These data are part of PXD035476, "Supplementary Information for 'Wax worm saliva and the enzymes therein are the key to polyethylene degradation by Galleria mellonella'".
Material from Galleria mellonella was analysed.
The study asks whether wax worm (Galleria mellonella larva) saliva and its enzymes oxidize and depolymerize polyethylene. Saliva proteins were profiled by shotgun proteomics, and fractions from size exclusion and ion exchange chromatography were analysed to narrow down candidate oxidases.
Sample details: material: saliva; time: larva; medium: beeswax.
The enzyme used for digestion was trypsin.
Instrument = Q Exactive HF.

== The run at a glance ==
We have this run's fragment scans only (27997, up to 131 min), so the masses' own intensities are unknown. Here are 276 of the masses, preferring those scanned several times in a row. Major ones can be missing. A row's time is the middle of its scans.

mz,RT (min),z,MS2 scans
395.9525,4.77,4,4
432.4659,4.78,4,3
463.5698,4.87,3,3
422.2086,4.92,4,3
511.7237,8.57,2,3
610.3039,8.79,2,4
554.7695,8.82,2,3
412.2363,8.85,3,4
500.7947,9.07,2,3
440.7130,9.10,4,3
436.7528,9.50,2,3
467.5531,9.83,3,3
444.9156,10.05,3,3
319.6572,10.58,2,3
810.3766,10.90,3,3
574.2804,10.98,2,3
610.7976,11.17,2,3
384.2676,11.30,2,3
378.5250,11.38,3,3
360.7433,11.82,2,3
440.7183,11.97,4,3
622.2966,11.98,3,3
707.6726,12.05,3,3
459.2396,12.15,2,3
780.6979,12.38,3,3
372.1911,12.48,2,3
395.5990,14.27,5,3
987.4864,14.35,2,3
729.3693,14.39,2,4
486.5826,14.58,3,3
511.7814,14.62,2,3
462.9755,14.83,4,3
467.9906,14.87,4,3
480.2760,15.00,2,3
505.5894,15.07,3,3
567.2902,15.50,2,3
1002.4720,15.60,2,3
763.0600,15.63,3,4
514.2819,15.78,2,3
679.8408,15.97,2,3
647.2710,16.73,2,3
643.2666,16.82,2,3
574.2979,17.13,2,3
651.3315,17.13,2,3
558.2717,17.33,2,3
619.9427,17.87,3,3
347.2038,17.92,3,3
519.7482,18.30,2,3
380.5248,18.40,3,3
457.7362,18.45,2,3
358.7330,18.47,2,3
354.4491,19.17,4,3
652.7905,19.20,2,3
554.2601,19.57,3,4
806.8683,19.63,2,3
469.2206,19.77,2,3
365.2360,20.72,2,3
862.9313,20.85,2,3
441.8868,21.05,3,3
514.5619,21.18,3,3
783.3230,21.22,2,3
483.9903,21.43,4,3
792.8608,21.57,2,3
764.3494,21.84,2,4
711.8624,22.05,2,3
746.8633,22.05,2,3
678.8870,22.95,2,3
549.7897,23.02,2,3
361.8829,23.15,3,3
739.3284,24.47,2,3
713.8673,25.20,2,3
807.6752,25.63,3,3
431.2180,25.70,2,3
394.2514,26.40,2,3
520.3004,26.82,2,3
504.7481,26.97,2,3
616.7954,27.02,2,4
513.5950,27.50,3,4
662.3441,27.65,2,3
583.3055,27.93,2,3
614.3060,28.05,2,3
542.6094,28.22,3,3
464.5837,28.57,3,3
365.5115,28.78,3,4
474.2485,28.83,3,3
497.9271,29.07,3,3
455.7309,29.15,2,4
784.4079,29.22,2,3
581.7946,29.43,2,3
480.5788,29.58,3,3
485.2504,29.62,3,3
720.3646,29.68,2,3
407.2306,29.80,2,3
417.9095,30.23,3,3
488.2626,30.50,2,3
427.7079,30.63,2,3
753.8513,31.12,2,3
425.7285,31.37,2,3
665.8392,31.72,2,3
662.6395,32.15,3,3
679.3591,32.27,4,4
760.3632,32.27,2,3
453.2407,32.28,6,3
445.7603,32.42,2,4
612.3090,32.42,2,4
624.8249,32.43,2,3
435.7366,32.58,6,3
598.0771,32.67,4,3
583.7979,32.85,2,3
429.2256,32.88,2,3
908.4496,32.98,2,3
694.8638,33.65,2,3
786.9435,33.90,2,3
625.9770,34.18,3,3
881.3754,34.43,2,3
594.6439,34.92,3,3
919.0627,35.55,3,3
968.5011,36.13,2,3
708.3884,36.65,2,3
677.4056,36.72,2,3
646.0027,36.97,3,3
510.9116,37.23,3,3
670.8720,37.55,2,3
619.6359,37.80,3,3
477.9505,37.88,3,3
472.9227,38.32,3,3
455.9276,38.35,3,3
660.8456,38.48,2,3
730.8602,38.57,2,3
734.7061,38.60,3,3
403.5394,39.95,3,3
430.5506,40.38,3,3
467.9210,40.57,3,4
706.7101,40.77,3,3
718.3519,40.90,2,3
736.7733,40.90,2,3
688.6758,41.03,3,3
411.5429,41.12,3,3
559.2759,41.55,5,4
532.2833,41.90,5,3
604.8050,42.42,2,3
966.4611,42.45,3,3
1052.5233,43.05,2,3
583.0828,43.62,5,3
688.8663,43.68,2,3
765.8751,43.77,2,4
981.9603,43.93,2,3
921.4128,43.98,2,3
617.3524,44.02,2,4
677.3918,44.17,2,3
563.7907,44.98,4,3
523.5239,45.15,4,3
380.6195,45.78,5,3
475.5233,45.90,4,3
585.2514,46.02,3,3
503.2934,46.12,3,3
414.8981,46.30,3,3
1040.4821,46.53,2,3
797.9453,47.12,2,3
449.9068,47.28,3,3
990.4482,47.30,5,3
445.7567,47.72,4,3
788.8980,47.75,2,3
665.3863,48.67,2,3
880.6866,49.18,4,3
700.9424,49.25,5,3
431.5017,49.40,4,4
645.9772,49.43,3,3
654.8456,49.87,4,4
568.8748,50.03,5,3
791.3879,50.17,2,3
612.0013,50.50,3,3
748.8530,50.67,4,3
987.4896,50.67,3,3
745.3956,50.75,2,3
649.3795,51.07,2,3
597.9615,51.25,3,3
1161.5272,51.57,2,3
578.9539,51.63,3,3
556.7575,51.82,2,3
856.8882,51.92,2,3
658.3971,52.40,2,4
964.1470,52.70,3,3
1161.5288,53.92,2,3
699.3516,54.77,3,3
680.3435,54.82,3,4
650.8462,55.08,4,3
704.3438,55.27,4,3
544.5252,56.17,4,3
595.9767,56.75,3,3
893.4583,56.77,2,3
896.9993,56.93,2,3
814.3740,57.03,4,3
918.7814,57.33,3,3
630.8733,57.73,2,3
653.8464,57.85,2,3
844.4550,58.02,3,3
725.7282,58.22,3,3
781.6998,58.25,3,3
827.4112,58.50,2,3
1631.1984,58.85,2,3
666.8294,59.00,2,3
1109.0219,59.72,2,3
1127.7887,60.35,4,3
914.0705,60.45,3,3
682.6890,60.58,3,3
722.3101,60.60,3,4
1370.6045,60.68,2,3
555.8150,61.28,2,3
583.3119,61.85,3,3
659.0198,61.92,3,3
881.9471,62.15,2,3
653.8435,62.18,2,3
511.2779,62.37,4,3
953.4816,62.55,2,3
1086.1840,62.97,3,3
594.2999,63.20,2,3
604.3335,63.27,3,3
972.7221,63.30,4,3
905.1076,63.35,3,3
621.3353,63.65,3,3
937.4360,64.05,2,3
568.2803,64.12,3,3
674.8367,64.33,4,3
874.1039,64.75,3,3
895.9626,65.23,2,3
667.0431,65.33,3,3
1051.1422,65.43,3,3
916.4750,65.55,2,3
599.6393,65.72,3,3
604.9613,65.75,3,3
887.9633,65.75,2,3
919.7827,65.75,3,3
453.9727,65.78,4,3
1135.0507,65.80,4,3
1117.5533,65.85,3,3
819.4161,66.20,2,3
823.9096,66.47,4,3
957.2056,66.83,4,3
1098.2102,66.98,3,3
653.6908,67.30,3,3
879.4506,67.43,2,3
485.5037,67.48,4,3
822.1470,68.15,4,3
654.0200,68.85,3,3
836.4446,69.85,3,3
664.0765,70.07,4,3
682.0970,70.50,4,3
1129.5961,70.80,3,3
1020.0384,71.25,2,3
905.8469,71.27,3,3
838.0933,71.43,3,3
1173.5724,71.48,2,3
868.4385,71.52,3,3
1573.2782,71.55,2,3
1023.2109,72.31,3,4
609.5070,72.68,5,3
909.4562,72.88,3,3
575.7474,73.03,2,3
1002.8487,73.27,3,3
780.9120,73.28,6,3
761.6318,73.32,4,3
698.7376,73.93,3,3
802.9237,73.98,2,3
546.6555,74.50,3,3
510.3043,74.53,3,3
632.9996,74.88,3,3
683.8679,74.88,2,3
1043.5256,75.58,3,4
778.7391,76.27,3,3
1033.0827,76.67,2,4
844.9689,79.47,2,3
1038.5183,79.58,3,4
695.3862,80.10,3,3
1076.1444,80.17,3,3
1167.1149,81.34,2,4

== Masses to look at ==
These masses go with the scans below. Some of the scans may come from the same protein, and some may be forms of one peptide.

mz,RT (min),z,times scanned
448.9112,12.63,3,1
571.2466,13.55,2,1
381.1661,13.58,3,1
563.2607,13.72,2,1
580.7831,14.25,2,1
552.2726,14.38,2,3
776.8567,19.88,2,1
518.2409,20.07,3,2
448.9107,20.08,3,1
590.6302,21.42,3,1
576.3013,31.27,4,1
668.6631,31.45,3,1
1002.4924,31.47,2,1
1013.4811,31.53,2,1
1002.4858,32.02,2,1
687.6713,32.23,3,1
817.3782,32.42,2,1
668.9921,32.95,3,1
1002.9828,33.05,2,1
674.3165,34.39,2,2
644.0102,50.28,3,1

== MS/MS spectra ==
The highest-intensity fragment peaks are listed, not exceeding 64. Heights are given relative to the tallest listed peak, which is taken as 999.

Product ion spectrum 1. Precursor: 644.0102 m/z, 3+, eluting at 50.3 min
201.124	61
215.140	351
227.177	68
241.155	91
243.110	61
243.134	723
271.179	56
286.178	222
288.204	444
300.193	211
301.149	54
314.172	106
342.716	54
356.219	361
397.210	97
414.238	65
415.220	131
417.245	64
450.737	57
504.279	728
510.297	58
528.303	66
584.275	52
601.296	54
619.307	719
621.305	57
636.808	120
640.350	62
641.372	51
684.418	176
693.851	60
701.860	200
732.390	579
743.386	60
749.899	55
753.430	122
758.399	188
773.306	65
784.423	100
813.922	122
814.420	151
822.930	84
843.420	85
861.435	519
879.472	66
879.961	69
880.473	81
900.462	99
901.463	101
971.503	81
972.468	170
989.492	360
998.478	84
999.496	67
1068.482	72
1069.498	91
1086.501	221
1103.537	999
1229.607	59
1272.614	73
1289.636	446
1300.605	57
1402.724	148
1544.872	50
Interpretation: TALELLK[Carboxymethyl]NQELDSEIR 75%
What each peak is:
201.124	61 ?
215.140	351 internal LE-28
227.177	68 internal LL
241.155	91 ?
243.110	61 internal NQ
243.134	723 internal LE
271.179	56 y_2-17
286.178	222 b_3
288.204	444 y_2
300.193	211 internal LK[Carboxymethyl]
301.149	54 y_5-18(2+)
314.172	106 internal ALE
342.716	54 ?
356.219	361 internal LEL
397.210	97 b_4-18
414.238	65 internal LK[Carboxymethyl]N
415.220	131 b_4
417.245	64 y_3
450.737	57 ?
504.279	728 y_4
510.297	58 b_5-18
528.303	66 b_5
584.275	52 ?
601.296	54 y_5-18
619.307	719 y_5
621.305	57 ?
636.808	120 y_10-17(2+)
640.350	62 ?
641.372	51 ?
684.418	176 ?
693.851	60 ?
701.860	200 y_11(2+)
732.390	579 y_6
743.386	60 ?
749.899	55 y_12-17(2+)
753.430	122 ?
758.399	188 y_12(2+)
773.306	65 ?
784.423	100 ?
813.922	122 y_13-18(2+)
814.420	151 y_13-17(2+)
822.930	84 y_13(2+)
843.420	85 y_7-18
861.435	519 y_7
879.472	66 y_14(2+)
879.961	69 ?
880.473	81 ?
900.462	99 ?
901.463	101 ?
971.503	81 ?
972.468	170 y_8-17
989.492	360 y_8
998.478	84 ?
999.496	67 ?
1068.482	72 ?
1069.498	91 ?
1086.501	221 y_9-17
1103.537	999 y_9
1229.607	59 ?
1272.614	73 y_10-17
1289.636	446 y_10
1300.605	57 ?
1402.724	148 y_11
1544.872	50 ?

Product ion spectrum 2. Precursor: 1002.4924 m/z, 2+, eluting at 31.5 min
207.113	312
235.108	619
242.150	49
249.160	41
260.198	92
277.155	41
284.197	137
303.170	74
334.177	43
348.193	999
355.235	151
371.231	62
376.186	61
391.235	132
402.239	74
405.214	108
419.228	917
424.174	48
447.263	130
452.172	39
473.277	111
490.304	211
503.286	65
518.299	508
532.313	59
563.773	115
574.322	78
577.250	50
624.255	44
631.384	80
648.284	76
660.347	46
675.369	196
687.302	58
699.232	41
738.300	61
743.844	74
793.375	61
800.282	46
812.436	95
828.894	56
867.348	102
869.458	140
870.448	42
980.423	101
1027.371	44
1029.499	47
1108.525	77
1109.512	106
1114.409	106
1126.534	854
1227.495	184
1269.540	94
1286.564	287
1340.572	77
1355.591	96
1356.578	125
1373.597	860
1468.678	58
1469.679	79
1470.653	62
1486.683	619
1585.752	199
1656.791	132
Interpretation: AYLAVISC[Carbamidomethyl]PC[Carbamidomethyl]GHTANEIK 99%
What each peak is:
207.113	312 a_2
235.108	619 b_2
242.150	49 ?
249.160	41 internal YL-28
260.198	92 y_2
277.155	41 internal YL
284.197	137 internal LAV
303.170	74 ?
334.177	43 ?
348.193	999 b_3
355.235	151 ?
371.231	62 y_3-18
376.186	61 ?
391.235	132 a_4
402.239	74 ?
405.214	108 ?
419.228	917 b_4
424.174	48 ?
447.263	130 internal YLAV
452.172	39 internal PC[Carbamidomethyl]GH
473.277	111 ?
490.304	211 a_5
503.286	65 y_4
518.299	508 b_5
532.313	59 ?
563.773	115 y_10(2+)
574.322	78 y_5
577.250	50 ?
624.255	44 internal PC[Carbamidomethyl]GHTA
631.384	80 b_6
648.284	76 ?
660.347	46 ?
675.369	196 y_6
687.302	58 y_12(2+)
699.232	41 ?
738.300	61 ?
743.844	74 y_13(2+)
793.375	61 y_14(2+)
800.282	46 ?
812.436	95 y_7
828.894	56 y_15(2+)
867.348	102 ?
869.458	140 y_8
870.448	42 ?
980.423	101 ?
1027.371	44 ?
1029.499	47 ?
1108.525	77 y_10-18
1109.512	106 y_10-17
1114.409	106 ?
1126.534	854 y_10
1227.495	184 ?
1269.540	94 y_11-17
1286.564	287 y_11
1340.572	77 ?
1355.591	96 y_12-18
1356.578	125 y_12-17
1373.597	860 y_12
1468.678	58 y_13-18
1469.679	79 y_13-18+i
1470.653	62 ?
1486.683	619 y_13
1585.752	199 y_14
1656.791	132 y_15

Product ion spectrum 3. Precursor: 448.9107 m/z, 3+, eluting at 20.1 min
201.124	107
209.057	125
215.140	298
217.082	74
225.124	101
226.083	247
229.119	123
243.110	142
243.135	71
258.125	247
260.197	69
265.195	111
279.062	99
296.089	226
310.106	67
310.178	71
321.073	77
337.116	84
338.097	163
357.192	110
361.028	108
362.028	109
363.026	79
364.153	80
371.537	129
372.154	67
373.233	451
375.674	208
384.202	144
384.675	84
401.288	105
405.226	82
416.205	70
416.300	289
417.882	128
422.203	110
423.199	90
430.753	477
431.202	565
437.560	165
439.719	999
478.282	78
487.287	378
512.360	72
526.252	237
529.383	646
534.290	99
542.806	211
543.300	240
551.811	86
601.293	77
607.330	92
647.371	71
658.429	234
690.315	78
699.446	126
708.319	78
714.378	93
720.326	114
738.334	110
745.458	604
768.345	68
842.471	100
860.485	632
Interpretation: NQELDSEIRIK 99%
What each peak is:
201.124	107 internal LD-28
209.057	125 ?
215.140	298 internal EL-28
217.082	74 internal SE
225.124	101 internal EL-18
226.083	247 b_2-17
229.119	123 internal LD
243.110	142 b_2
243.135	71 internal EL
258.125	247 ?
260.197	69 y_2
265.195	111 y_4(2+)
279.062	99 ?
296.089	226 ?
310.106	67 ?
310.178	71 ?
321.073	77 ?
337.116	84 ?
338.097	163 ?
357.192	110 ?
361.028	108 ?
362.028	109 ?
363.026	79 ?
364.153	80 ?
371.537	129 ?
372.154	67 b_3
373.233	451 y_6(2+)
375.674	208 ?
384.202	144 ?
384.675	84 ?
401.288	105 ?
405.226	82 ?
416.205	70 ?
416.300	289 y_3
417.882	128 ?
422.203	110 ?
423.199	90 ?
430.753	477 ?
431.202	565 ?
437.560	165 ?
439.719	999 ?
478.282	78 y_8-18(2+)
487.287	378 y_8(2+)
512.360	72 y_4-17
526.252	237 ?
529.383	646 y_4
534.290	99 ?
542.806	211 y_9-18(2+)
543.300	240 y_9-17(2+)
551.811	86 y_9(2+)
601.293	77 ?
607.330	92 y_10-17(2+)
647.371	71 ?
658.429	234 y_5
690.315	78 ?
699.446	126 ?
708.319	78 ?
714.378	93 ?
720.326	114 ?
738.334	110 ?
745.458	604 y_6
768.345	68 ?
842.471	100 y_7-18
860.485	632 y_7

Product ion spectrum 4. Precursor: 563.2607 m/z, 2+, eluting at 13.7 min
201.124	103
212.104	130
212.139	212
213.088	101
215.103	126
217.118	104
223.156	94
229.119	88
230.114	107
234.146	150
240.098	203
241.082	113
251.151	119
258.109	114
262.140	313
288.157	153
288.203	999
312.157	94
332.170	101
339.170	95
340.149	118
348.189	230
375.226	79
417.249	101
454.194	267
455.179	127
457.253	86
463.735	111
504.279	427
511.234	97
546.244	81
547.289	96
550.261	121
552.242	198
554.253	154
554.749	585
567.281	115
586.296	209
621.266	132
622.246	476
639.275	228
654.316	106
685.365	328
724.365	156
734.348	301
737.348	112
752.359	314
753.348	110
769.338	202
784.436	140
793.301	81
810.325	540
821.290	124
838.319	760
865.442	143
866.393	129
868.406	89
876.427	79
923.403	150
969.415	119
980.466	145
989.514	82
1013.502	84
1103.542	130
Interpretation: none found

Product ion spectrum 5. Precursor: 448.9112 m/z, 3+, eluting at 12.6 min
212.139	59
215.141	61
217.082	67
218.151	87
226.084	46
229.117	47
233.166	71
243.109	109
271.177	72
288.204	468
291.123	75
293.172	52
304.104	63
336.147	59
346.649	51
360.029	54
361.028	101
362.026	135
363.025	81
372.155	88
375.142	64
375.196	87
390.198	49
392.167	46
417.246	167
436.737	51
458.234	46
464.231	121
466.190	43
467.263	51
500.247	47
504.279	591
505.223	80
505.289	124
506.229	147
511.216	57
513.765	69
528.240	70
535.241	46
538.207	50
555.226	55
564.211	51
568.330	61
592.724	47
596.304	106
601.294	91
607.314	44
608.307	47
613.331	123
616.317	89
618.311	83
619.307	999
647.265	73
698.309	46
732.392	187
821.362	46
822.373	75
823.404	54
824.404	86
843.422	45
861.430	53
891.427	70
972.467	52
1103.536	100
Interpretation: LKNQELDSEIR 99%
What each peak is:
212.139	59 ?
215.141	61 ?
217.082	67 internal SE
218.151	87 ?
226.084	46 ?
229.117	47 internal LD
233.166	71 ?
243.109	109 internal NQ
271.177	72 y_2-17
288.204	468 y_2
291.123	75 ?
293.172	52 ?
304.104	63 ?
336.147	59 ?
346.649	51 ?
360.029	54 ?
361.028	101 ?
362.026	135 ?
363.025	81 ?
372.155	88 internal NQE
375.142	64 ?
375.196	87 ?
390.198	49 ?
392.167	46 ?
417.246	167 y_3
436.737	51 ?
458.234	46 ?
464.231	121 ?
466.190	43 ?
467.263	51 b_4-17
500.247	47 internal KNQE
504.279	591 y_4
505.223	80 ?
505.289	124 ?
506.229	147 ?
511.216	57 ?
513.765	69 ?
528.240	70 ?
535.241	46 ?
538.207	50 ?
555.226	55 ?
564.211	51 ?
568.330	61 ?
592.724	47 ?
596.304	106 b_5-17
601.294	91 y_5-18
607.314	44 y_10-18(2+)
608.307	47 ?
613.331	123 b_5
616.317	89 y_10(2+)
618.311	83 ?
619.307	999 y_5
647.265	73 ?
698.309	46 ?
732.392	187 y_6
821.362	46 ?
822.373	75 ?
823.404	54 ?
824.404	86 ?
843.422	45 y_7-18
861.430	53 y_7
891.427	70 ?
972.467	52 y_8-17
1103.536	100 y_9

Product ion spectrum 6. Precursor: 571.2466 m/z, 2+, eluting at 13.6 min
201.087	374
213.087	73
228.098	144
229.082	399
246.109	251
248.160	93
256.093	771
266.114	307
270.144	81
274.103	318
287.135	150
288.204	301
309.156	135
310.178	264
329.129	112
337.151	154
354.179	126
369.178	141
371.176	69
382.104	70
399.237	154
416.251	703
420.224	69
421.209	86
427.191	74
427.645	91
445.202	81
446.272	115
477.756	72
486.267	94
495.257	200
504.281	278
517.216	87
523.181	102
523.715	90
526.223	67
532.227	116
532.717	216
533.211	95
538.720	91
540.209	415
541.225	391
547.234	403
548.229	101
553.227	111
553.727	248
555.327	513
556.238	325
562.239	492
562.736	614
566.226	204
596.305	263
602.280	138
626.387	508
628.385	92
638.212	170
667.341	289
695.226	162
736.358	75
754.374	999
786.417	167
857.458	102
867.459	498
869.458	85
Interpretation: unidentified

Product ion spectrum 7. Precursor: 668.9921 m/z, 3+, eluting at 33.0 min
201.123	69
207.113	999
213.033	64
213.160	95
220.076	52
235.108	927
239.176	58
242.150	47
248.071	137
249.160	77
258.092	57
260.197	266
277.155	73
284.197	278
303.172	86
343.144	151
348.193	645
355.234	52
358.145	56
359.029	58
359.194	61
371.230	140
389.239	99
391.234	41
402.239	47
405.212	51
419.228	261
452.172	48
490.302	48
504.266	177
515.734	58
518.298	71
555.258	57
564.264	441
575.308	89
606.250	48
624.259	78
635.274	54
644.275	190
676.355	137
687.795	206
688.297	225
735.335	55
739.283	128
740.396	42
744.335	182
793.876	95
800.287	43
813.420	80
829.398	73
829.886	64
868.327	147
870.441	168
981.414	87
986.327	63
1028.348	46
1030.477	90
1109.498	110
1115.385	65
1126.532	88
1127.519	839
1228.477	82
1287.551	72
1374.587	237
Against scan 2, this peptide measures about 0.98 Da heavier. The peaks in common include scan 2's b_2, b_3, b_4, b_5 and y_2. Moved by the same mass: scan 2's y_4 to 504.27, y_5 to 575.31, y_6 to 676.36, y_7 to 813.42, y_8 to 870.44.
Interpretation: AYLAVISC[Carbamidomethyl]PC[Carbamidomethyl]GHTAN[Deamidated]EIK 99%
What each peak is:
201.123	69 internal IS
207.113	999 a_2
213.033	64 ?
213.160	95 internal VI
220.076	52 internal SC[Carbamidomethyl]-28
235.108	927 b_2
239.176	58 ?
242.150	47 ?
248.071	137 internal SC[Carbamidomethyl]
249.160	77 internal YL-28
258.092	57 internal C[Carbamidomethyl]P
260.197	266 y_2
277.155	73 internal YL
284.197	278 internal LAV
303.172	86 ?
343.144	151 ?
348.193	645 b_3
355.234	52 ?
358.145	56 ?
359.029	58 ?
359.194	61 ?
371.230	140 y_3-18
389.239	99 y_3
391.234	41 a_4
402.239	47 ?
405.212	51 ?
419.228	261 b_4
452.172	48 internal PC[Carbamidomethyl]GH
490.302	48 a_5
504.266	177 y_4
515.734	58 y_9(2+)
518.298	71 b_5
555.258	57 y_10-18(2+)
564.264	441 y_10(2+)
575.308	89 y_5
606.250	48 ?
624.259	78 internal PC[Carbamidomethyl]GHTA
635.274	54 y_11-18(2+)
644.275	190 y_11(2+)
676.355	137 y_6
687.795	206 y_12(2+)
688.297	225 y_12(2+)+i
735.335	55 y_13-18(2+)
739.283	128 ?
740.396	42 ?
744.335	182 y_13(2+)
793.876	95 y_14(2+)
800.287	43 ?
813.420	80 y_7
829.398	73 y_15(2+)
829.886	64 ?
868.327	147 ?
870.441	168 y_8
981.414	87 ?
986.327	63 ?
1028.348	46 ?
1030.477	90 y_9
1109.498	110 y_10-18
1115.385	65 ?
1126.532	88 ?
1127.519	839 y_10
1228.477	82 ?
1287.551	72 y_11
1374.587	237 y_12

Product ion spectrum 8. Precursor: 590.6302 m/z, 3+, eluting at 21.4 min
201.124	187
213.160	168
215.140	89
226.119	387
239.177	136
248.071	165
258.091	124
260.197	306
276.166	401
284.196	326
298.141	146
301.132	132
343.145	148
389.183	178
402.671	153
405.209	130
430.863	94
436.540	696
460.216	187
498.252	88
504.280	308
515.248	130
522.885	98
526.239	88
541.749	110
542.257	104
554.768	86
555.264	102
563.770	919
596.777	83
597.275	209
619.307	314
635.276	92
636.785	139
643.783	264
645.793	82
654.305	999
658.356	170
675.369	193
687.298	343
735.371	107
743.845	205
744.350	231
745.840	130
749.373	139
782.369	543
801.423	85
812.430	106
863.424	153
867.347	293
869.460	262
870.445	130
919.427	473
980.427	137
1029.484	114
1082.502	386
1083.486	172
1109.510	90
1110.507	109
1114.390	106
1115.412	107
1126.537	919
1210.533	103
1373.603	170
Relative to scan 2, the neutral mass is about 234.10 Da lighter. Recurring here: scan 2's y_6, y_7, y_8, y_10, y_10(2+), y_12, y_12(2+) and y_13(2+). Shifted by that mass: that scan's b_5 to 284.20 (b_3 here).
Interpretation: LAVISC[Carbamidomethyl]PC[Carbamidomethyl]GHTANEIK 99%
What each peak is:
201.124	187 ?
213.160	168 ?
215.140	89 ?
226.119	387 ?
239.177	136 ?
248.071	165 ?
258.091	124 ?
260.197	306 y_2
276.166	401 ?
284.196	326 b_3
298.141	146 ?
301.132	132 ?
343.145	148 ?
389.183	178 ?
402.671	153 ?
405.209	130 ?
430.863	94 ?
436.540	696 ?
460.216	187 ?
498.252	88 ?
504.280	308 ?
515.248	130 y_9(2+)
522.885	98 ?
526.239	88 ?
541.749	110 ?
542.257	104 ?
554.768	86 y_10-18(2+)
555.264	102 y_10-17(2+)
563.770	919 y_10(2+)
596.777	83 ?
597.275	209 ?
619.307	314 ?
635.276	92 y_11-17(2+)
636.785	139 ?
643.783	264 y_11(2+)
645.793	82 ?
654.305	999 ?
658.356	170 ?
675.369	193 y_6
687.298	343 y_12(2+)
735.371	107 ?
743.845	205 y_13(2+)
744.350	231 y_13(2+)+i
745.840	130 ?
749.373	139 ?
782.369	543 ?
801.423	85 ?
812.430	106 y_7
863.424	153 ?
867.347	293 ?
869.460	262 y_8
870.445	130 ?
919.427	473 ?
980.427	137 ?
1029.484	114 y_9
1082.502	386 ?
1083.486	172 ?
1109.510	90 y_10-17
1110.507	109 y_10-17+i
1114.390	106 ?
1115.412	107 ?
1126.537	919 y_10
1210.533	103 ?
1373.603	170 y_12

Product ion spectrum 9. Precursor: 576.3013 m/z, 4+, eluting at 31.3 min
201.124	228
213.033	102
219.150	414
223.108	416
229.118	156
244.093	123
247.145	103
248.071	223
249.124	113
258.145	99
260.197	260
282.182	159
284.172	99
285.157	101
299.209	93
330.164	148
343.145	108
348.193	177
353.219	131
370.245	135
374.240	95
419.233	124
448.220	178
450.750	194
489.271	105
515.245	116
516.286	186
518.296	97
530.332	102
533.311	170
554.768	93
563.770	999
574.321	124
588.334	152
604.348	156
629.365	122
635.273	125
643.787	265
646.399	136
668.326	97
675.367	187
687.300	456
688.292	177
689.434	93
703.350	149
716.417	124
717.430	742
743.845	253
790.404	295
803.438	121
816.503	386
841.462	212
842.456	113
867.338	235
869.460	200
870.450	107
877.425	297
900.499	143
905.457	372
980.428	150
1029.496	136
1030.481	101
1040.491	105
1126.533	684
Interpretation: IK[Carbamidomethyl]AYLAVISC[Carbamidomethyl]PC[Carbamidomethyl]GHTANEIK 45%; else [Carbamidomethyl]-IKAYLAVISC[Carbamidomethyl]PC[Carbamidomethyl]GHTANEIK 30%
What each peak is for the leading candidate:
201.124	228 internal IS
213.033	102 ?
219.150	414 ?
223.108	416 ?
229.118	156 ?
244.093	123 internal NE
247.145	103 ?
248.071	223 internal SC[Carbamidomethyl]
249.124	113 ?
258.145	99 ?
260.197	260 y_2
282.182	159 b_2-17
284.172	99 ?
285.157	101 ?
299.209	93 b_2
330.164	148 ?
343.145	108 ?
348.193	177 internal AYL
353.219	131 b_3-17
370.245	135 b_3
374.240	95 ?
419.233	124 internal AYLA
448.220	178 ?
450.750	194 ?
489.271	105 ?
515.245	116 y_9(2+)
516.286	186 b_4-17
518.296	97 ?
530.332	102 ?
533.311	170 b_4
554.768	93 y_10-18(2+)
563.770	999 y_10(2+)
574.321	124 y_5
588.334	152 ?
604.348	156 ?
629.365	122 b_5-17
635.273	125 y_11-17(2+)
643.787	265 y_11(2+)
646.399	136 b_5
668.326	97 ?
675.367	187 y_6
687.300	456 y_12(2+)
688.292	177 ?
689.434	93 a_6
703.350	149 ?
716.417	124 ?
717.430	742 b_6
743.845	253 y_13(2+)
790.404	295 ?
803.438	121 ?
816.503	386 b_7
841.462	212 ?
842.456	113 ?
867.338	235 ?
869.460	200 y_8
870.450	107 ?
877.425	297 ?
900.499	143 ?
905.457	372 ?
980.428	150 ?
1029.496	136 ?
1030.481	101 ?
1040.491	105 ?
1126.533	684 y_10

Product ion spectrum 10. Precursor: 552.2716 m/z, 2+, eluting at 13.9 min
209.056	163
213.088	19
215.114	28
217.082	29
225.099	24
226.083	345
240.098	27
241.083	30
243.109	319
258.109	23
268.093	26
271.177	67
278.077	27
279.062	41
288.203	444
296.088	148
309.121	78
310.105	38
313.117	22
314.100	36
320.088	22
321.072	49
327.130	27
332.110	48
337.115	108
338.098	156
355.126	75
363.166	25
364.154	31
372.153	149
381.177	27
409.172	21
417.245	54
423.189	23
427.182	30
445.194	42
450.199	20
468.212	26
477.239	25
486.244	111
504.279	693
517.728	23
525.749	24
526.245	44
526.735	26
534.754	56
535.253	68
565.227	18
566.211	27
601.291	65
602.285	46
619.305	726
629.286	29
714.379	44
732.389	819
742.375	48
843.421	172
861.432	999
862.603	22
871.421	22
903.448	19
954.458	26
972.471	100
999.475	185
Relative to scan 3, the neutral mass is about 241.18 Da lighter. Shared peaks include that scan's b_2 and b_3. Moved by the same mass: scan 3's y_4 to 288.20 (y_2 here), y_5 to 417.25 (y_3 here), y_6 to 504.28 (y_4 here), y_7 to 619.31 (y_5 here).
Interpretation: NQELDSEIR 99%
What each peak is:
209.056	163 ?
213.088	19 ?
215.114	28 a_2
217.082	29 internal SE
225.099	24 b_2-18
226.083	345 b_2-17
240.098	27 internal QE-18
241.083	30 ?
243.109	319 b_2
258.109	23 internal QE
268.093	26 ?
271.177	67 y_2-17
278.077	27 ?
279.062	41 ?
288.203	444 y_2
296.088	148 ?
309.121	78 ?
310.105	38 ?
313.117	22 ?
314.100	36 internal DSE-18
320.088	22 ?
321.072	49 ?
327.130	27 ?
332.110	48 internal DSE
337.115	108 ?
338.098	156 ?
355.126	75 b_3-17
363.166	25 ?
364.154	31 ?
372.153	149 b_3
381.177	27 ?
409.172	21 ?
417.245	54 y_3
423.189	23 ?
427.182	30 ?
445.194	42 internal ELDS
450.199	20 ?
468.212	26 b_4-17
477.239	25 ?
486.244	111 y_8-18(2+)
504.279	693 y_4
517.728	23 ?
525.749	24 ?
526.245	44 ?
526.735	26 ?
534.754	56 ?
535.253	68 ?
565.227	18 ?
566.211	27 ?
601.291	65 y_5-18
602.285	46 y_5-17
619.305	726 y_5
629.286	29 ?
714.379	44 y_6-18
732.389	819 y_6
742.375	48 ?
843.421	172 y_7-18
861.432	999 y_7
862.603	22 ?
871.421	22 ?
903.448	19 ?
954.458	26 ?
972.471	100 y_8-17
999.475	185 ?

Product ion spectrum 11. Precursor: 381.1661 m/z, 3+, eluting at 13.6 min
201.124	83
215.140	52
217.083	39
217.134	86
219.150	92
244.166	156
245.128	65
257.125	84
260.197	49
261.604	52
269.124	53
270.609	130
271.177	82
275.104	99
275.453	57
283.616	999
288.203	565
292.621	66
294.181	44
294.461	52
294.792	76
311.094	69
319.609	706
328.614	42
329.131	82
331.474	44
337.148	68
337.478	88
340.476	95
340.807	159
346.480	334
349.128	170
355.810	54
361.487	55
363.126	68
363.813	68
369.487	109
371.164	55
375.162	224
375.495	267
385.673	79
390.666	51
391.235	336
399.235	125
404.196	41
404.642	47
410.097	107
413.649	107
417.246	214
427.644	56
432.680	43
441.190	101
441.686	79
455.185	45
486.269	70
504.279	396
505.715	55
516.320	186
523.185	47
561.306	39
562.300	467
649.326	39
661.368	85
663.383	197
Against scan 10, the neutral mass is about 37.95 Da heavier. Recurring here: that scan's y_2, y_3 and y_4. Shifted by that mass: that scan's b_3 to 410.10.
Interpretation: NQELDSEIR with a calcium ion in place of two protons (+37.947 Da) (unlocalised) 90%
What each peak is:
201.124	83 ?
215.140	52 ?
217.083	39 ?
217.134	86 ?
219.150	92 ?
244.166	156 ?
245.128	65 ?
257.125	84 ?
260.197	49 ?
261.604	52 ?
269.124	53 ?
270.609	130 ?
271.177	82 y_2-17
275.104	99 ?
275.453	57 ?
283.616	999 ?
288.203	565 y_2
292.621	66 ?
294.181	44 ?
294.461	52 ?
294.792	76 ?
311.094	69 ?
319.609	706 ?
328.614	42 ?
329.131	82 ?
331.474	44 ?
337.148	68 ?
337.478	88 ?
340.476	95 ?
340.807	159 ?
346.480	334 ?
349.128	170 ?
355.810	54 ?
361.487	55 ?
363.126	68 ?
363.813	68 ?
369.487	109 ?
371.164	55 ?
375.162	224 precursor-18(3+)
375.495	267 precursor-18(3+)+i
385.673	79 ?
390.666	51 ?
391.235	336 ?
399.235	125 y_3-18
404.196	41 ?
404.642	47 ?
410.097	107 b_3
413.649	107 ?
417.246	214 y_3
427.644	56 ?
432.680	43 ?
441.190	101 y_7-18(2+)
441.686	79 ?
455.185	45 ?
486.269	70 y_4-18
504.279	396 y_4
505.715	55 y_8-17(2+)
516.320	186 ?
523.185	47 b_4
561.306	39 ?
562.300	467 ?
649.326	39 ?
661.368	85 ?
663.383	197 ?

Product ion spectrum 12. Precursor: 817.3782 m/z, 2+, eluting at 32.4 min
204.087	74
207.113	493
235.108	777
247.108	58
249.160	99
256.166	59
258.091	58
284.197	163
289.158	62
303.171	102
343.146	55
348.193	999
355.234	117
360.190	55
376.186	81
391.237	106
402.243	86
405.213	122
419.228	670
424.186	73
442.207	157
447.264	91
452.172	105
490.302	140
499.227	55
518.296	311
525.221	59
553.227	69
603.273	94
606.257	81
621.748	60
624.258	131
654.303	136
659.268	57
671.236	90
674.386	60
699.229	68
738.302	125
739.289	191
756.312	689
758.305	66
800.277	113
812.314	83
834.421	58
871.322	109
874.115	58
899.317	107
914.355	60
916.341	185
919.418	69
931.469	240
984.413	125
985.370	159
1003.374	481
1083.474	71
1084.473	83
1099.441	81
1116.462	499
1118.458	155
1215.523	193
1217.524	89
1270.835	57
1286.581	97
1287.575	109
Compared with scan 2, this peptide measures about 370.23 Da lighter. The peaks in common include scan 2's b_2, b_3, b_4 and b_5. Shifted by that mass: that scan's y_7 to 442.21 (y_4 here), y_8 to 499.23 (y_5 here), y_10 to 756.31 (y_7 here), y_11 to 916.34 (y_8 here), y_12 to 1003.37 (y_9 here).
Interpretation: AYLAVISC[Carbamidomethyl]PC[Carbamidomethyl]GHTAN 99%
What each peak is:
204.087	74 ?
207.113	493 a_2
235.108	777 b_2
247.108	58 ?
249.160	99 ?
256.166	59 ?
258.091	58 internal C[Carbamidomethyl]P
284.197	163 internal LAV
289.158	62 ?
303.171	102 ?
343.146	55 ?
348.193	999 b_3
355.234	117 ?
360.190	55 ?
376.186	81 ?
391.237	106 a_4
402.243	86 ?
405.213	122 ?
419.228	670 b_4
424.186	73 ?
442.207	157 y_4
447.264	91 internal YLAV
452.172	105 internal PC[Carbamidomethyl]GH
490.302	140 a_5
499.227	55 y_5
518.296	311 b_5
525.221	59 ?
553.227	69 ?
603.273	94 ?
606.257	81 ?
621.748	60 ?
624.258	131 internal PC[Carbamidomethyl]GHTA
654.303	136 ?
659.268	57 y_6
671.236	90 ?
674.386	60 ?
699.229	68 ?
738.302	125 y_7-18
739.289	191 y_7-17
756.312	689 y_7
758.305	66 ?
800.277	113 ?
812.314	83 ?
834.421	58 ?
871.322	109 ?
874.115	58 ?
899.317	107 y_8-17
914.355	60 ?
916.341	185 y_8
919.418	69 ?
931.469	240 ?
984.413	125 ?
985.370	159 y_9-18
1003.374	481 y_9
1083.474	71 ?
1084.473	83 ?
1099.441	81 y_10-17
1116.462	499 y_10
1118.458	155 ?
1215.523	193 y_11
1217.524	89 ?
1270.835	57 ?
1286.581	97 y_12
1287.575	109 y_12+i

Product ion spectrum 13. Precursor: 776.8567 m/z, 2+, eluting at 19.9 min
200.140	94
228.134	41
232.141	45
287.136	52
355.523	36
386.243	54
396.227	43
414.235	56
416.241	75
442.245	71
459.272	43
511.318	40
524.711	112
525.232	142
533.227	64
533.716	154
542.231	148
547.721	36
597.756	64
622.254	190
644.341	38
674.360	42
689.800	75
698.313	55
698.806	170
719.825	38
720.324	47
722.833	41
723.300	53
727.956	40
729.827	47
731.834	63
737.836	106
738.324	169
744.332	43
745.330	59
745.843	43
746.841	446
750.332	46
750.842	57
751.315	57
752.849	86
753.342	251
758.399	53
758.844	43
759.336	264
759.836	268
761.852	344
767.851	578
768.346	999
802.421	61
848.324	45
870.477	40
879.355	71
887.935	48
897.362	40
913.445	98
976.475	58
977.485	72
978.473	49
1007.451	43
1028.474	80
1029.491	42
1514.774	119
Interpretation: NLLENEQSQQVGR with a calcium ion in place of two protons (+37.947 Da) (unlocalised) 60%
What each peak is:
200.140	94 a_2
228.134	41 b_2
232.141	45 y_2
287.136	52 ?
355.523	36 ?
386.243	54 ?
396.227	43 ?
414.235	56 ?
416.241	75 ?
442.245	71 y_4-17
459.272	43 y_4
511.318	40 ?
524.711	112 ?
525.232	142 ?
533.227	64 ?
533.716	154 ?
542.231	148 ?
547.721	36 ?
597.756	64 y_10-18(2+)
622.254	190 b_5
644.341	38 ?
674.360	42 y_6
689.800	75 ?
698.313	55 ?
698.806	170 ?
719.825	38 y_12(2+)
720.324	47 y_12(2+)+i
722.833	41 ?
723.300	53 ?
727.956	40 ?
729.827	47 ?
731.834	63 ?
737.836	106 ?
738.324	169 ?
744.332	43 ?
745.330	59 ?
745.843	43 ?
746.841	446 ?
750.332	46 ?
750.842	57 ?
751.315	57 ?
752.849	86 ?
753.342	251 ?
758.399	53 ?
758.844	43 ?
759.336	264 ?
759.836	268 ?
761.852	344 ?
767.851	578 precursor-18(2+)
768.346	999 precursor-17(2+)
802.421	61 y_7
848.324	45 ?
870.477	40 ?
879.355	71 b_7
887.935	48 ?
897.362	40 ?
913.445	98 y_8-18
976.475	58 ?
977.485	72 ?
978.473	49 ?
1007.451	43 ?
1028.474	80 y_9-17
1029.491	42 ?
1514.774	119 ?

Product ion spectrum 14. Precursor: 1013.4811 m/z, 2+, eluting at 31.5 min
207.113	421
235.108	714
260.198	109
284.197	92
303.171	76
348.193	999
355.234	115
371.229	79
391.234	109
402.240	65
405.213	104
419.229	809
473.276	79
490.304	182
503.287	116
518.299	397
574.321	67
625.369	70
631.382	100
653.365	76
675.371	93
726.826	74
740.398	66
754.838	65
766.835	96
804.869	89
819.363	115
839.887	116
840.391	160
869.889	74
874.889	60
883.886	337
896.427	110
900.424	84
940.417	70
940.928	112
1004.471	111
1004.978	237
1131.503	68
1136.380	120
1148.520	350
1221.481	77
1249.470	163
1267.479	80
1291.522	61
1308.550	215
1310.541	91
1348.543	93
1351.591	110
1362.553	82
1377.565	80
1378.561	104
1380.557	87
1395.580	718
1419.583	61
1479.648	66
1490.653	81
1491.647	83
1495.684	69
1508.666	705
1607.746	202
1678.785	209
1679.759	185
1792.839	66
Interpretation: unidentified

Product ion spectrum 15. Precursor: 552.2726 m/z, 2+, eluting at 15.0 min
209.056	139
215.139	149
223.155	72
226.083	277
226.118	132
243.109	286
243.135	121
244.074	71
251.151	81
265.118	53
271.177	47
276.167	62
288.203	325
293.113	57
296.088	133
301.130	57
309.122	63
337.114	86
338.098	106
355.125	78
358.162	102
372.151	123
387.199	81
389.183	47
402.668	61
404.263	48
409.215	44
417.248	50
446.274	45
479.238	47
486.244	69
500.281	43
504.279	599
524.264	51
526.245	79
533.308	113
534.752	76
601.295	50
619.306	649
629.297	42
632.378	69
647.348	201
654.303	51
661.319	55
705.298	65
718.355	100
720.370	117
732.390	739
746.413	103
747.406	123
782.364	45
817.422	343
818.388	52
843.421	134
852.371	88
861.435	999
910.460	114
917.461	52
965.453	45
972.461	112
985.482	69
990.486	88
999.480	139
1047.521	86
The same precursor as scan 10. The peaks in common include scan 10's b_2, b_3, y_2, y_3, y_4, y_5, y_6 and y_7.
Interpretation: NQELDSEIR 99%
What each peak is:
209.056	139 ?
215.139	149 internal EL-28
223.155	72 ?
226.083	277 b_2-17
226.118	132 ?
243.109	286 b_2
243.135	121 internal EL
244.074	71 ?
251.151	81 ?
265.118	53 ?
271.177	47 y_2-17
276.167	62 ?
288.203	325 y_2
293.113	57 ?
296.088	133 ?
301.130	57 ?
309.122	63 ?
337.114	86 ?
338.098	106 ?
355.125	78 b_3-17
358.162	102 internal ELD
372.151	123 b_3
387.199	81 ?
389.183	47 ?
402.668	61 ?
404.263	48 ?
409.215	44 ?
417.248	50 y_3
446.274	45 ?
479.238	47 ?
486.244	69 y_8-18(2+)
500.281	43 ?
504.279	599 y_4
524.264	51 ?
526.245	79 ?
533.308	113 ?
534.752	76 ?
601.295	50 y_5-18
619.306	649 y_5
629.297	42 ?
632.378	69 ?
647.348	201 ?
654.303	51 ?
661.319	55 ?
705.298	65 ?
718.355	100 ?
720.370	117 ?
732.390	739 y_6
746.413	103 ?
747.406	123 ?
782.364	45 ?
817.422	343 ?
818.388	52 ?
843.421	134 y_7-18
852.371	88 ?
861.435	999 y_7
910.460	114 ?
917.461	52 ?
965.453	45 ?
972.461	112 y_8-17
985.482	69 ?
990.486	88 ?
999.480	139 ?
1047.521	86 ?

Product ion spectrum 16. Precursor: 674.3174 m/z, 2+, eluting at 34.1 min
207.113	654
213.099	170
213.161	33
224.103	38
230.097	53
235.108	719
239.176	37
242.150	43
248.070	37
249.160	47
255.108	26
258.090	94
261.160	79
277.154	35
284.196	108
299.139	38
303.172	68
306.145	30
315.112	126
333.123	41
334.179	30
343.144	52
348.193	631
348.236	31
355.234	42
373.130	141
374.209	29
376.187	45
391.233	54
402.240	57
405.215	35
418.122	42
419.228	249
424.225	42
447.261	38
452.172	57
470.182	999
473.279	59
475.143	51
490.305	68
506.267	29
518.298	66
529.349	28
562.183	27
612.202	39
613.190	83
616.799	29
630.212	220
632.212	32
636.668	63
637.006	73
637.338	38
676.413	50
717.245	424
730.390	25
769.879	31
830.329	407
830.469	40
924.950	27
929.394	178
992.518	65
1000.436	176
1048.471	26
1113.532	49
Relative to scan 12, the neutral mass is about 286.12 Da lighter. Shared peaks include that scan's b_2, b_3, b_4 and b_5. Shifted by that mass: scan 12's y_5 to 213.10 (y_2 here), y_7 to 470.18 (y_4 here), y_8 to 630.21 (y_5 here), y_9 to 717.25 (y_6 here), y_10 to 830.33 (y_7 here).
Interpretation: AYLAVISC[Carbamidomethyl]PC[Carbamidomethyl]GH 99%
What each peak is:
207.113	654 a_2
213.099	170 y_2
213.161	33 internal VI
224.103	38 ?
230.097	53 internal C[Carbamidomethyl]P-28
235.108	719 b_2
239.176	37 ?
242.150	43 ?
248.070	37 internal SC[Carbamidomethyl]
249.160	47 internal YL-28
255.108	26 ?
258.090	94 internal C[Carbamidomethyl]P
261.160	79 ?
277.154	35 internal YL
284.196	108 internal LAV
299.139	38 ?
303.172	68 ?
306.145	30 ?
315.112	126 internal PC[Carbamidomethyl]G
333.123	41 ?
334.179	30 ?
343.144	52 ?
348.193	631 b_3
348.236	31 ?
355.234	42 ?
373.130	141 y_3
374.209	29 ?
376.187	45 ?
391.233	54 a_4
402.240	57 ?
405.215	35 ?
418.122	42 internal C[Carbamidomethyl]PC[Carbamidomethyl]
419.228	249 b_4
424.225	42 ?
447.261	38 internal YLAV
452.172	57 y_4-18
470.182	999 y_4
473.279	59 ?
475.143	51 internal C[Carbamidomethyl]PC[Carbamidomethyl]G
490.305	68 a_5
506.267	29 ?
518.298	66 b_5
529.349	28 ?
562.183	27 ?
612.202	39 ?
613.190	83 ?
616.799	29 ?
630.212	220 y_5
632.212	32 ?
636.668	63 ?
637.006	73 ?
637.338	38 ?
676.413	50 ?
717.245	424 y_6
730.390	25 ?
769.879	31 ?
830.329	407 y_7
830.469	40 ?
924.950	27 ?
929.394	178 y_8
992.518	65 ?
1000.436	176 y_9
1048.471	26 ?
1113.532	49 y_10

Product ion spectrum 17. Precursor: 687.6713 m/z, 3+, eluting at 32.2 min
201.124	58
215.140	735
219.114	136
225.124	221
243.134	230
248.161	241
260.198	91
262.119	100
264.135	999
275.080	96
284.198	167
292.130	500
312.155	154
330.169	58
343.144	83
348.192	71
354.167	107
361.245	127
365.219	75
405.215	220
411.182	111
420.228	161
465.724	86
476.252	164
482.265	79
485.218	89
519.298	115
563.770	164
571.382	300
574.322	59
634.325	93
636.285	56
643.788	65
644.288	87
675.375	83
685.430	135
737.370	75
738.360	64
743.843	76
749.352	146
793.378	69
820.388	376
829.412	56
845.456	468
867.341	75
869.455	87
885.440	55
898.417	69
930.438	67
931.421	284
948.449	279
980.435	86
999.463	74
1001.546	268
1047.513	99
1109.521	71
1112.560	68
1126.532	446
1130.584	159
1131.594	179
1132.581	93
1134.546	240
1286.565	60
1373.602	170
Against scan 2, this peptide measures about 57.02 Da heavier. Shared peaks include scan 2's y_6, y_8, y_10, y_10(2+), y_11, y_12, y_13(2+) and y_14(2+). Moved by the same mass: scan 2's b_2 to 292.13, b_3 to 405.22, b_4 to 476.25.
Interpretation: [Carbamidomethyl]-AYLAVISC[Carbamidomethyl]PC[Carbamidomethyl]GHTANEIK 65%
What each peak is:
201.124	58 ?
215.140	735 ?
219.114	136 ?
225.124	221 ?
243.134	230 ?
248.161	241 ?
260.198	91 y_2
262.119	100 ?
264.135	999 a_2
275.080	96 ?
284.198	167 internal LAV
292.130	500 b_2
312.155	154 ?
330.169	58 ?
343.144	83 ?
348.192	71 internal YLA
354.167	107 ?
361.245	127 ?
365.219	75 ?
405.215	220 b_3
411.182	111 ?
420.228	161 ?
465.724	86 ?
476.252	164 b_4
482.265	79 ?
485.218	89 ?
519.298	115 ?
563.770	164 y_10(2+)
571.382	300 ?
574.322	59 y_5
634.325	93 ?
636.285	56 ?
643.788	65 y_11(2+)
644.288	87 y_11(2+)+i
675.375	83 y_6
685.430	135 ?
737.370	75 ?
738.360	64 ?
743.843	76 y_13(2+)
749.352	146 ?
793.378	69 y_14(2+)
820.388	376 y_15-17(2+)
829.412	56 ?
845.456	468 ?
867.341	75 ?
869.455	87 y_8
885.440	55 y_16(2+)
898.417	69 ?
930.438	67 ?
931.421	284 ?
948.449	279 ?
980.435	86 ?
999.463	74 ?
1001.546	268 ?
1047.513	99 ?
1109.521	71 y_10-17
1112.560	68 ?
1126.532	446 y_10
1130.584	159 ?
1131.594	179 ?
1132.581	93 ?
1134.546	240 ?
1286.565	60 y_11
1373.602	170 y_12

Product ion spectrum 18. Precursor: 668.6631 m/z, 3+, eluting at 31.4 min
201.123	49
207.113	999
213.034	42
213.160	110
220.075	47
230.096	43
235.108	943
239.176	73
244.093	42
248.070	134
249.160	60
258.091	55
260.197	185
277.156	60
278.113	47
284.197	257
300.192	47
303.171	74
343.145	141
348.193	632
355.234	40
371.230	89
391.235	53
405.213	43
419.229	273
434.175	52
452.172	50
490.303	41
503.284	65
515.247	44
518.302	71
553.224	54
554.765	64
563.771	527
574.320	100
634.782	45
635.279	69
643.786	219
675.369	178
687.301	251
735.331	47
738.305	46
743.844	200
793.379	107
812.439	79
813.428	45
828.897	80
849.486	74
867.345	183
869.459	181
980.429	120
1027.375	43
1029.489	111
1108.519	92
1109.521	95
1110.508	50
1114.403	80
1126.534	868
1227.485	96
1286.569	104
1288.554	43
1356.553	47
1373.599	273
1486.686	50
Same neutral mass as scan 2, at another charge and at about the same time. Shared peaks include scan 2's y_10(2+), y_11, y_12, y_12(2+), y_13, y_13(2+), y_14(2+) and y_15(2+).
Interpretation: AYLAVISC[Carbamidomethyl]PC[Carbamidomethyl]GHTANEIK 99%
What each peak is:
201.123	49 internal IS
207.113	999 a_2
213.034	42 ?
213.160	110 internal VI
220.075	47 internal SC[Carbamidomethyl]-28
230.096	43 internal C[Carbamidomethyl]P-28
235.108	943 b_2
239.176	73 ?
244.093	42 internal NE
248.070	134 internal SC[Carbamidomethyl]
249.160	60 internal YL-28
258.091	55 internal C[Carbamidomethyl]P
260.197	185 y_2
277.156	60 internal YL
278.113	47 ?
284.197	257 internal LAV
300.192	47 internal VIS
303.171	74 ?
343.145	141 ?
348.193	632 b_3
355.234	40 ?
371.230	89 y_3-18
391.235	53 a_4
405.213	43 ?
419.229	273 b_4
434.175	52 ?
452.172	50 internal PC[Carbamidomethyl]GH
490.303	41 a_5
503.284	65 y_4
515.247	44 y_9(2+)
518.302	71 b_5
553.224	54 internal PC[Carbamidomethyl]GHT
554.765	64 y_10-18(2+)
563.771	527 y_10(2+)
574.320	100 y_5
634.782	45 y_11-18(2+)
635.279	69 y_11-17(2+)
643.786	219 y_11(2+)
675.369	178 y_6
687.301	251 y_12(2+)
735.331	47 y_13-17(2+)
738.305	46 ?
743.844	200 y_13(2+)
793.379	107 y_14(2+)
812.439	79 ?
813.428	45 ?
828.897	80 y_15(2+)
849.486	74 ?
867.345	183 ?
869.459	181 ?
980.429	120 ?
1027.375	43 ?
1029.489	111 y_9
1108.519	92 y_10-18
1109.521	95 y_10-18+i
1110.508	50 ?
1114.403	80 ?
1126.534	868 y_10
1227.485	96 ?
1286.569	104 y_11
1288.554	43 ?
1356.553	47 ?
1373.599	273 y_12
1486.686	50 y_13

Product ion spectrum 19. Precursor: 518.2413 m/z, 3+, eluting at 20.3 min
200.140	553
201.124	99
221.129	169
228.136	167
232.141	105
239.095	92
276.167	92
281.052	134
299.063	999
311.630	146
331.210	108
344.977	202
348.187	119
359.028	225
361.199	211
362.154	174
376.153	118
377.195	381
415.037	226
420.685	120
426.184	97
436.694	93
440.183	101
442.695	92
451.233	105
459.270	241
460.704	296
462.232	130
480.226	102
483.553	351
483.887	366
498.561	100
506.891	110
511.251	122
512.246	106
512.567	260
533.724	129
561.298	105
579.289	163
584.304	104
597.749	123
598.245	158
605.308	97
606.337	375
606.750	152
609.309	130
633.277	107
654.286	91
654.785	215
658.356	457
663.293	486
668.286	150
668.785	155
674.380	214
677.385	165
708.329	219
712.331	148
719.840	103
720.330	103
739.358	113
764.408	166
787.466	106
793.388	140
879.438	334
Interpretation: NLLENEQSQQVGR with a calcium ion in place of two protons (+37.947 Da); the site is not settled 90%
What each peak is:
200.140	553 a_2
201.124	99 ?
221.129	169 ?
228.136	167 b_2
232.141	105 y_2
239.095	92 ?
276.167	92 ?
281.052	134 ?
299.063	999 ?
311.630	146 ?
331.210	108 y_3
344.977	202 ?
348.187	119 ?
359.028	225 ?
361.199	211 ?
362.154	174 ?
376.153	118 ?
377.195	381 ?
415.037	226 ?
420.685	120 ?
426.184	97 ?
436.694	93 ?
440.183	101 ?
442.695	92 ?
451.233	105 ?
459.270	241 y_4
460.704	296 ?
462.232	130 ?
480.226	102 y_12(3+)
483.553	351 ?
483.887	366 ?
498.561	100 ?
506.891	110 ?
511.251	122 ?
512.246	106 ?
512.567	260 precursor-17(3+)
533.724	129 y_9-17(2+)
561.298	105 ?
579.289	163 ?
584.304	104 b_5
597.749	123 y_10-18(2+)
598.245	158 y_10-17(2+)
605.308	97 ?
606.337	375 ?
606.750	152 y_10(2+)
609.309	130 ?
633.277	107 ?
654.286	91 y_11-18(2+)
654.785	215 y_11-17(2+)
658.356	457 ?
663.293	486 y_11(2+)
668.286	150 ?
668.785	155 ?
674.380	214 ?
677.385	165 ?
708.329	219 ?
712.331	148 ?
719.840	103 y_12(2+)
720.330	103 ?
739.358	113 ?
764.408	166 ?
787.466	106 ?
793.388	140 ?
879.438	334 ?

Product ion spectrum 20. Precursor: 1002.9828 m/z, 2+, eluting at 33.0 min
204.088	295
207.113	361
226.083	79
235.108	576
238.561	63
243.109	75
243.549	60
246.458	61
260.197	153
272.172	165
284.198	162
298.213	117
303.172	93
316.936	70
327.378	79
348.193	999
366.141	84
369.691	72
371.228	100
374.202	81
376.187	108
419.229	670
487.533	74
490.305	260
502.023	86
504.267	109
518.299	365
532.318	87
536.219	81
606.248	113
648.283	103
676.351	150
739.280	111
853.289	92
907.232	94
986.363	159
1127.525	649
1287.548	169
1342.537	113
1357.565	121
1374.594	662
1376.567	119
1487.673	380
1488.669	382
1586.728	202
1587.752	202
The same neutral mass as scan 7, at another charge and at about the same time. Recurring here: that scan's b_4, b_5, y_2, y_4, y_6, y_10, y_11 and y_12.
Interpretation: AYLAVISC[Carbamidomethyl]PC[Carbamidomethyl]GHTAN[Deamidated]EIK 98%
What each peak is:
204.088	295 ?
207.113	361 a_2
226.083	79 ?
235.108	576 b_2
238.561	63 ?
243.109	75 ?
243.549	60 ?
246.458	61 ?
260.197	153 y_2
272.172	165 ?
284.198	162 internal LAV
298.213	117 ?
303.172	93 ?
316.936	70 ?
327.378	79 ?
348.193	999 b_3
366.141	84 ?
369.691	72 ?
371.228	100 y_3-18
374.202	81 ?
376.187	108 ?
419.229	670 b_4
487.533	74 ?
490.305	260 a_5
502.023	86 ?
504.267	109 y_4
518.299	365 b_5
532.318	87 ?
536.219	81 ?
606.248	113 ?
648.283	103 ?
676.351	150 y_6
739.280	111 ?
853.289	92 ?
907.232	94 ?
986.363	159 ?
1127.525	649 y_10
1287.548	169 y_11
1342.537	113 ?
1357.565	121 y_12-17
1374.594	662 y_12
1376.567	119 ?
1487.673	380 y_13
1488.669	382 y_13+i
1586.728	202 y_14
1587.752	202 ?

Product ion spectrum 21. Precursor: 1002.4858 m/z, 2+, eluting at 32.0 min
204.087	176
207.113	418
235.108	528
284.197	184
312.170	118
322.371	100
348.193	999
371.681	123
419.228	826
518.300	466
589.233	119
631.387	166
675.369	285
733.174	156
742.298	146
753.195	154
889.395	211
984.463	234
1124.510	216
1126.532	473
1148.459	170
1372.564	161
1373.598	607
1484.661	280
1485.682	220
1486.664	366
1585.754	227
The same neutral mass as scan 18, in a different charge state. Recurring here: scan 18's b_2, b_3, b_4, b_5, y_6, y_10, y_12 and y_13.
Interpretation: AYLAVISC[Carbamidomethyl]PC[Carbamidomethyl]GHTANEIK 90%
What each peak is:
204.087	176 ?
207.113	418 a_2
235.108	528 b_2
284.197	184 internal LAV
312.170	118 ?
322.371	100 ?
348.193	999 b_3
371.681	123 ?
419.228	826 b_4
518.300	466 b_5
589.233	119 ?
631.387	166 b_6
675.369	285 y_6
733.174	156 ?
742.298	146 ?
753.195	154 ?
889.395	211 ?
984.463	234 ?
1124.510	216 ?
1126.532	473 y_10
1148.459	170 ?
1372.564	161 ?
1373.598	607 y_12
1484.661	280 ?
1485.682	220 ?
1486.664	366 y_13
1585.754	227 y_14

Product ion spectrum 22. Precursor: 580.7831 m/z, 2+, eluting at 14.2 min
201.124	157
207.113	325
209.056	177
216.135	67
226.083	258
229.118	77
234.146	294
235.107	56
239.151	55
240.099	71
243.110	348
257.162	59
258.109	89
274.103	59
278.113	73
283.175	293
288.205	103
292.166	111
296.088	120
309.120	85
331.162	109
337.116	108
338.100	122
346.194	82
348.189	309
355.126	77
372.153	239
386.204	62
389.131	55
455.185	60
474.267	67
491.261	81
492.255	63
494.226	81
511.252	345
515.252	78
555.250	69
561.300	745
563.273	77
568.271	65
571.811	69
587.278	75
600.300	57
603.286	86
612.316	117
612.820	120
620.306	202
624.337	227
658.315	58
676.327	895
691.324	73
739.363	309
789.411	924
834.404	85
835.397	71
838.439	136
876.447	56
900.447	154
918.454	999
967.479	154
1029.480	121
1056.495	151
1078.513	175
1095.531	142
Against scan 15, the neutral mass is about 57.02 Da heavier. Shared peaks include that scan's b_2, b_3 and y_2. Shifted by that mass: that scan's y_3 to 474.27, y_4 to 561.30, y_5 to 676.33, y_6 to 789.41, y_7 to 918.45.
Interpretation: NQELDSE[Carbamidomethyl]IR 90%
What each peak is:
201.124	157 internal LD-28
207.113	325 ?
209.056	177 ?
216.135	67 ?
226.083	258 b_2-17
229.118	77 internal LD
234.146	294 ?
235.107	56 ?
239.151	55 ?
240.099	71 internal QE-18
243.110	348 b_2
257.162	59 ?
258.109	89 internal QE
274.103	59 internal SE[Carbamidomethyl]
278.113	73 ?
283.175	293 ?
288.205	103 y_2
292.166	111 ?
296.088	120 ?
309.120	85 ?
331.162	109 ?
337.116	108 ?
338.100	122 ?
346.194	82 ?
348.189	309 ?
355.126	77 b_3-17
372.153	239 b_3
386.204	62 y_6-18(2+)
389.131	55 internal DSE[Carbamidomethyl]
455.185	60 ?
474.267	67 y_3
491.261	81 ?
492.255	63 ?
494.226	81 ?
511.252	345 ?
515.252	78 y_8-17(2+)
555.250	69 ?
561.300	745 y_4
563.273	77 ?
568.271	65 ?
571.811	69 ?
587.278	75 ?
600.300	57 ?
603.286	86 ?
612.316	117 ?
612.820	120 ?
620.306	202 ?
624.337	227 ?
658.315	58 y_5-18
676.327	895 y_5
691.324	73 ?
739.363	309 ?
789.411	924 y_6
834.404	85 ?
835.397	71 ?
838.439	136 ?
876.447	56 ?
900.447	154 y_7-18
918.454	999 y_7
967.479	154 ?
1029.480	121 y_8-17
1056.495	151 ?
1078.513	175 ?
1095.531	142 ?

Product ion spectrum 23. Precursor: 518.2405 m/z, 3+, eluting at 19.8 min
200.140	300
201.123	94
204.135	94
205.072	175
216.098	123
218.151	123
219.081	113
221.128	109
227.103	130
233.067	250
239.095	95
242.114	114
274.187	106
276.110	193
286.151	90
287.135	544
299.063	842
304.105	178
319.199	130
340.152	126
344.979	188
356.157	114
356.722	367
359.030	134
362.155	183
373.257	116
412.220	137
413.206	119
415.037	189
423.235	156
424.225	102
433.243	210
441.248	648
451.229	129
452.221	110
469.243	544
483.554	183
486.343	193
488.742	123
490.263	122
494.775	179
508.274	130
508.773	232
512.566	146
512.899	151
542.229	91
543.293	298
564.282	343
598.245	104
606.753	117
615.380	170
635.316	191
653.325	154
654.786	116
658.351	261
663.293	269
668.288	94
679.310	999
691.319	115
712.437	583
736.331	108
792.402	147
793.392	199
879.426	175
Interpretation: NLLENEQSQQVGR with a calcium ion in place of two protons (+37.947 Da); the site is not settled 35%
What each peak is:
200.140	300 a_2
201.123	94 ?
204.135	94 ?
205.072	175 ?
216.098	123 ?
218.151	123 ?
219.081	113 ?
221.128	109 ?
227.103	130 ?
233.067	250 ?
239.095	95 ?
242.114	114 ?
274.187	106 ?
276.110	193 ?
286.151	90 ?
287.135	544 ?
299.063	842 ?
304.105	178 ?
319.199	130 ?
340.152	126 ?
344.979	188 ?
356.157	114 ?
356.722	367 ?
359.030	134 ?
362.155	183 ?
373.257	116 ?
412.220	137 ?
413.206	119 ?
415.037	189 ?
423.235	156 ?
424.225	102 ?
433.243	210 ?
441.248	648 ?
451.229	129 ?
452.221	110 ?
469.243	544 ?
483.554	183 ?
486.343	193 ?
488.742	123 ?
490.263	122 ?
494.775	179 ?
508.274	130 ?
508.773	232 ?
512.566	146 precursor-17(3+)
512.899	151 precursor-17(3+)+i
542.229	91 y_9(2+)
543.293	298 ?
564.282	343 ?
598.245	104 y_10-17(2+)
606.753	117 y_10(2+)
615.380	170 ?
635.316	191 ?
653.325	154 ?
654.786	116 y_11-17(2+)
658.351	261 ?
663.293	269 y_11(2+)
668.288	94 ?
679.310	999 ?
691.319	115 ?
712.437	583 ?
736.331	108 ?
792.402	147 ?
793.392	199 ?
879.426	175 ?

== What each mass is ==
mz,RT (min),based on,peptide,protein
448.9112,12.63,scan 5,LKNQELDSEIR,Apolipophorin isoform X1 (A0A6J1X726)
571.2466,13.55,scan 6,unlabelled,-
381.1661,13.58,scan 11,NQELDSEIR with a calcium ion in place of two protons (+37.947 Da) (unlocalised),Apolipophorin isoform X1 (A0A6J1X726)
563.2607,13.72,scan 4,unlabelled,-
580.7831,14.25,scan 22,NQELDSE[Carbamidomethyl]IR,Apolipophorin isoform X1 (A0A6J1X726)
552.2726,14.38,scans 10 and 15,NQELDSEIR,Apolipophorin isoform X1 (A0A6J1X726)
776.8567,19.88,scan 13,NLLENEQSQQVGR + a calcium ion in place of two protons (+37.947 Da) (site open) (uncertain),"Apolipophorin isoform X1 (A0A6J1X726), if the peptide is right"
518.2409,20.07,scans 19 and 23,NLLENEQSQQVGR with a calcium ion in place of two protons (+37.947 Da) (unlocalised),Apolipophorin isoform X1 (A0A6J1X726)
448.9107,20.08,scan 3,NQELDSEIRIK,Apolipophorin isoform X1 (A0A6J1X726)
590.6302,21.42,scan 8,LAVISC[Carbamidomethyl]PC[Carbamidomethyl]GHTANEIK,Apolipophorin isoform X1 (A0A6J1X726)
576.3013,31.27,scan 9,IK[Carbamidomethyl]AYLAVISC[Carbamidomethyl]PC[Carbamidomethyl]GHTANEIK (only a guess),"Apolipophorin isoform X1 (A0A6J1X726), if the peptide is right"
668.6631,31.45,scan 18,AYLAVISC[Carbamidomethyl]PC[Carbamidomethyl]GHTANEIK,Apolipophorin isoform X1 (A0A6J1X726)
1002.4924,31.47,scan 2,AYLAVISC[Carbamidomethyl]PC[Carbamidomethyl]GHTANEIK,Apolipophorin isoform X1 (A0A6J1X726)
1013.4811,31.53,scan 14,unlabelled,-
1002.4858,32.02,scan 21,AYLAVISC[Carbamidomethyl]PC[Carbamidomethyl]GHTANEIK,Apolipophorin isoform X1 (A0A6J1X726)
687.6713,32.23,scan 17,[Carbamidomethyl]-AYLAVISC[Carbamidomethyl]PC[Carbamidomethyl]GHTANEIK (uncertain),"Apolipophorin isoform X1 (A0A6J1X726), if the peptide is right"
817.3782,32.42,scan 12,AYLAVISC[Carbamidomethyl]PC[Carbamidomethyl]GHTAN,Apolipophorin isoform X1 (A0A6J1X726)
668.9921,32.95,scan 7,AYLAVISC[Carbamidomethyl]PC[Carbamidomethyl]GHTAN[Deamidated]EIK,Apolipophorin isoform X1 (A0A6J1X726)
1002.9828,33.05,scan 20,AYLAVISC[Carbamidomethyl]PC[Carbamidomethyl]GHTAN[Deamidated]EIK,Apolipophorin isoform X1 (A0A6J1X726)
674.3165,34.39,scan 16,AYLAVISC[Carbamidomethyl]PC[Carbamidomethyl]GH,Apolipophorin isoform X1 (A0A6J1X726)
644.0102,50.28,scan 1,TALELLK[Carboxymethyl]NQELDSEIR (uncertain),"Apolipophorin isoform X1 (A0A6J1X726), if the peptide is right"

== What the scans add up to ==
- Scans 2, 3, 5, 7, 8, 10, 11, 12, 15, 16, 18, 19, 20, 21 and 22: 8 peptides of Apolipophorin isoform X1 (LOC113521068, A0A6J1X726). These scans cover residues 524-567 of its 3305 residues. Scans 1, 9, 13, 17 and 23 may belong here too.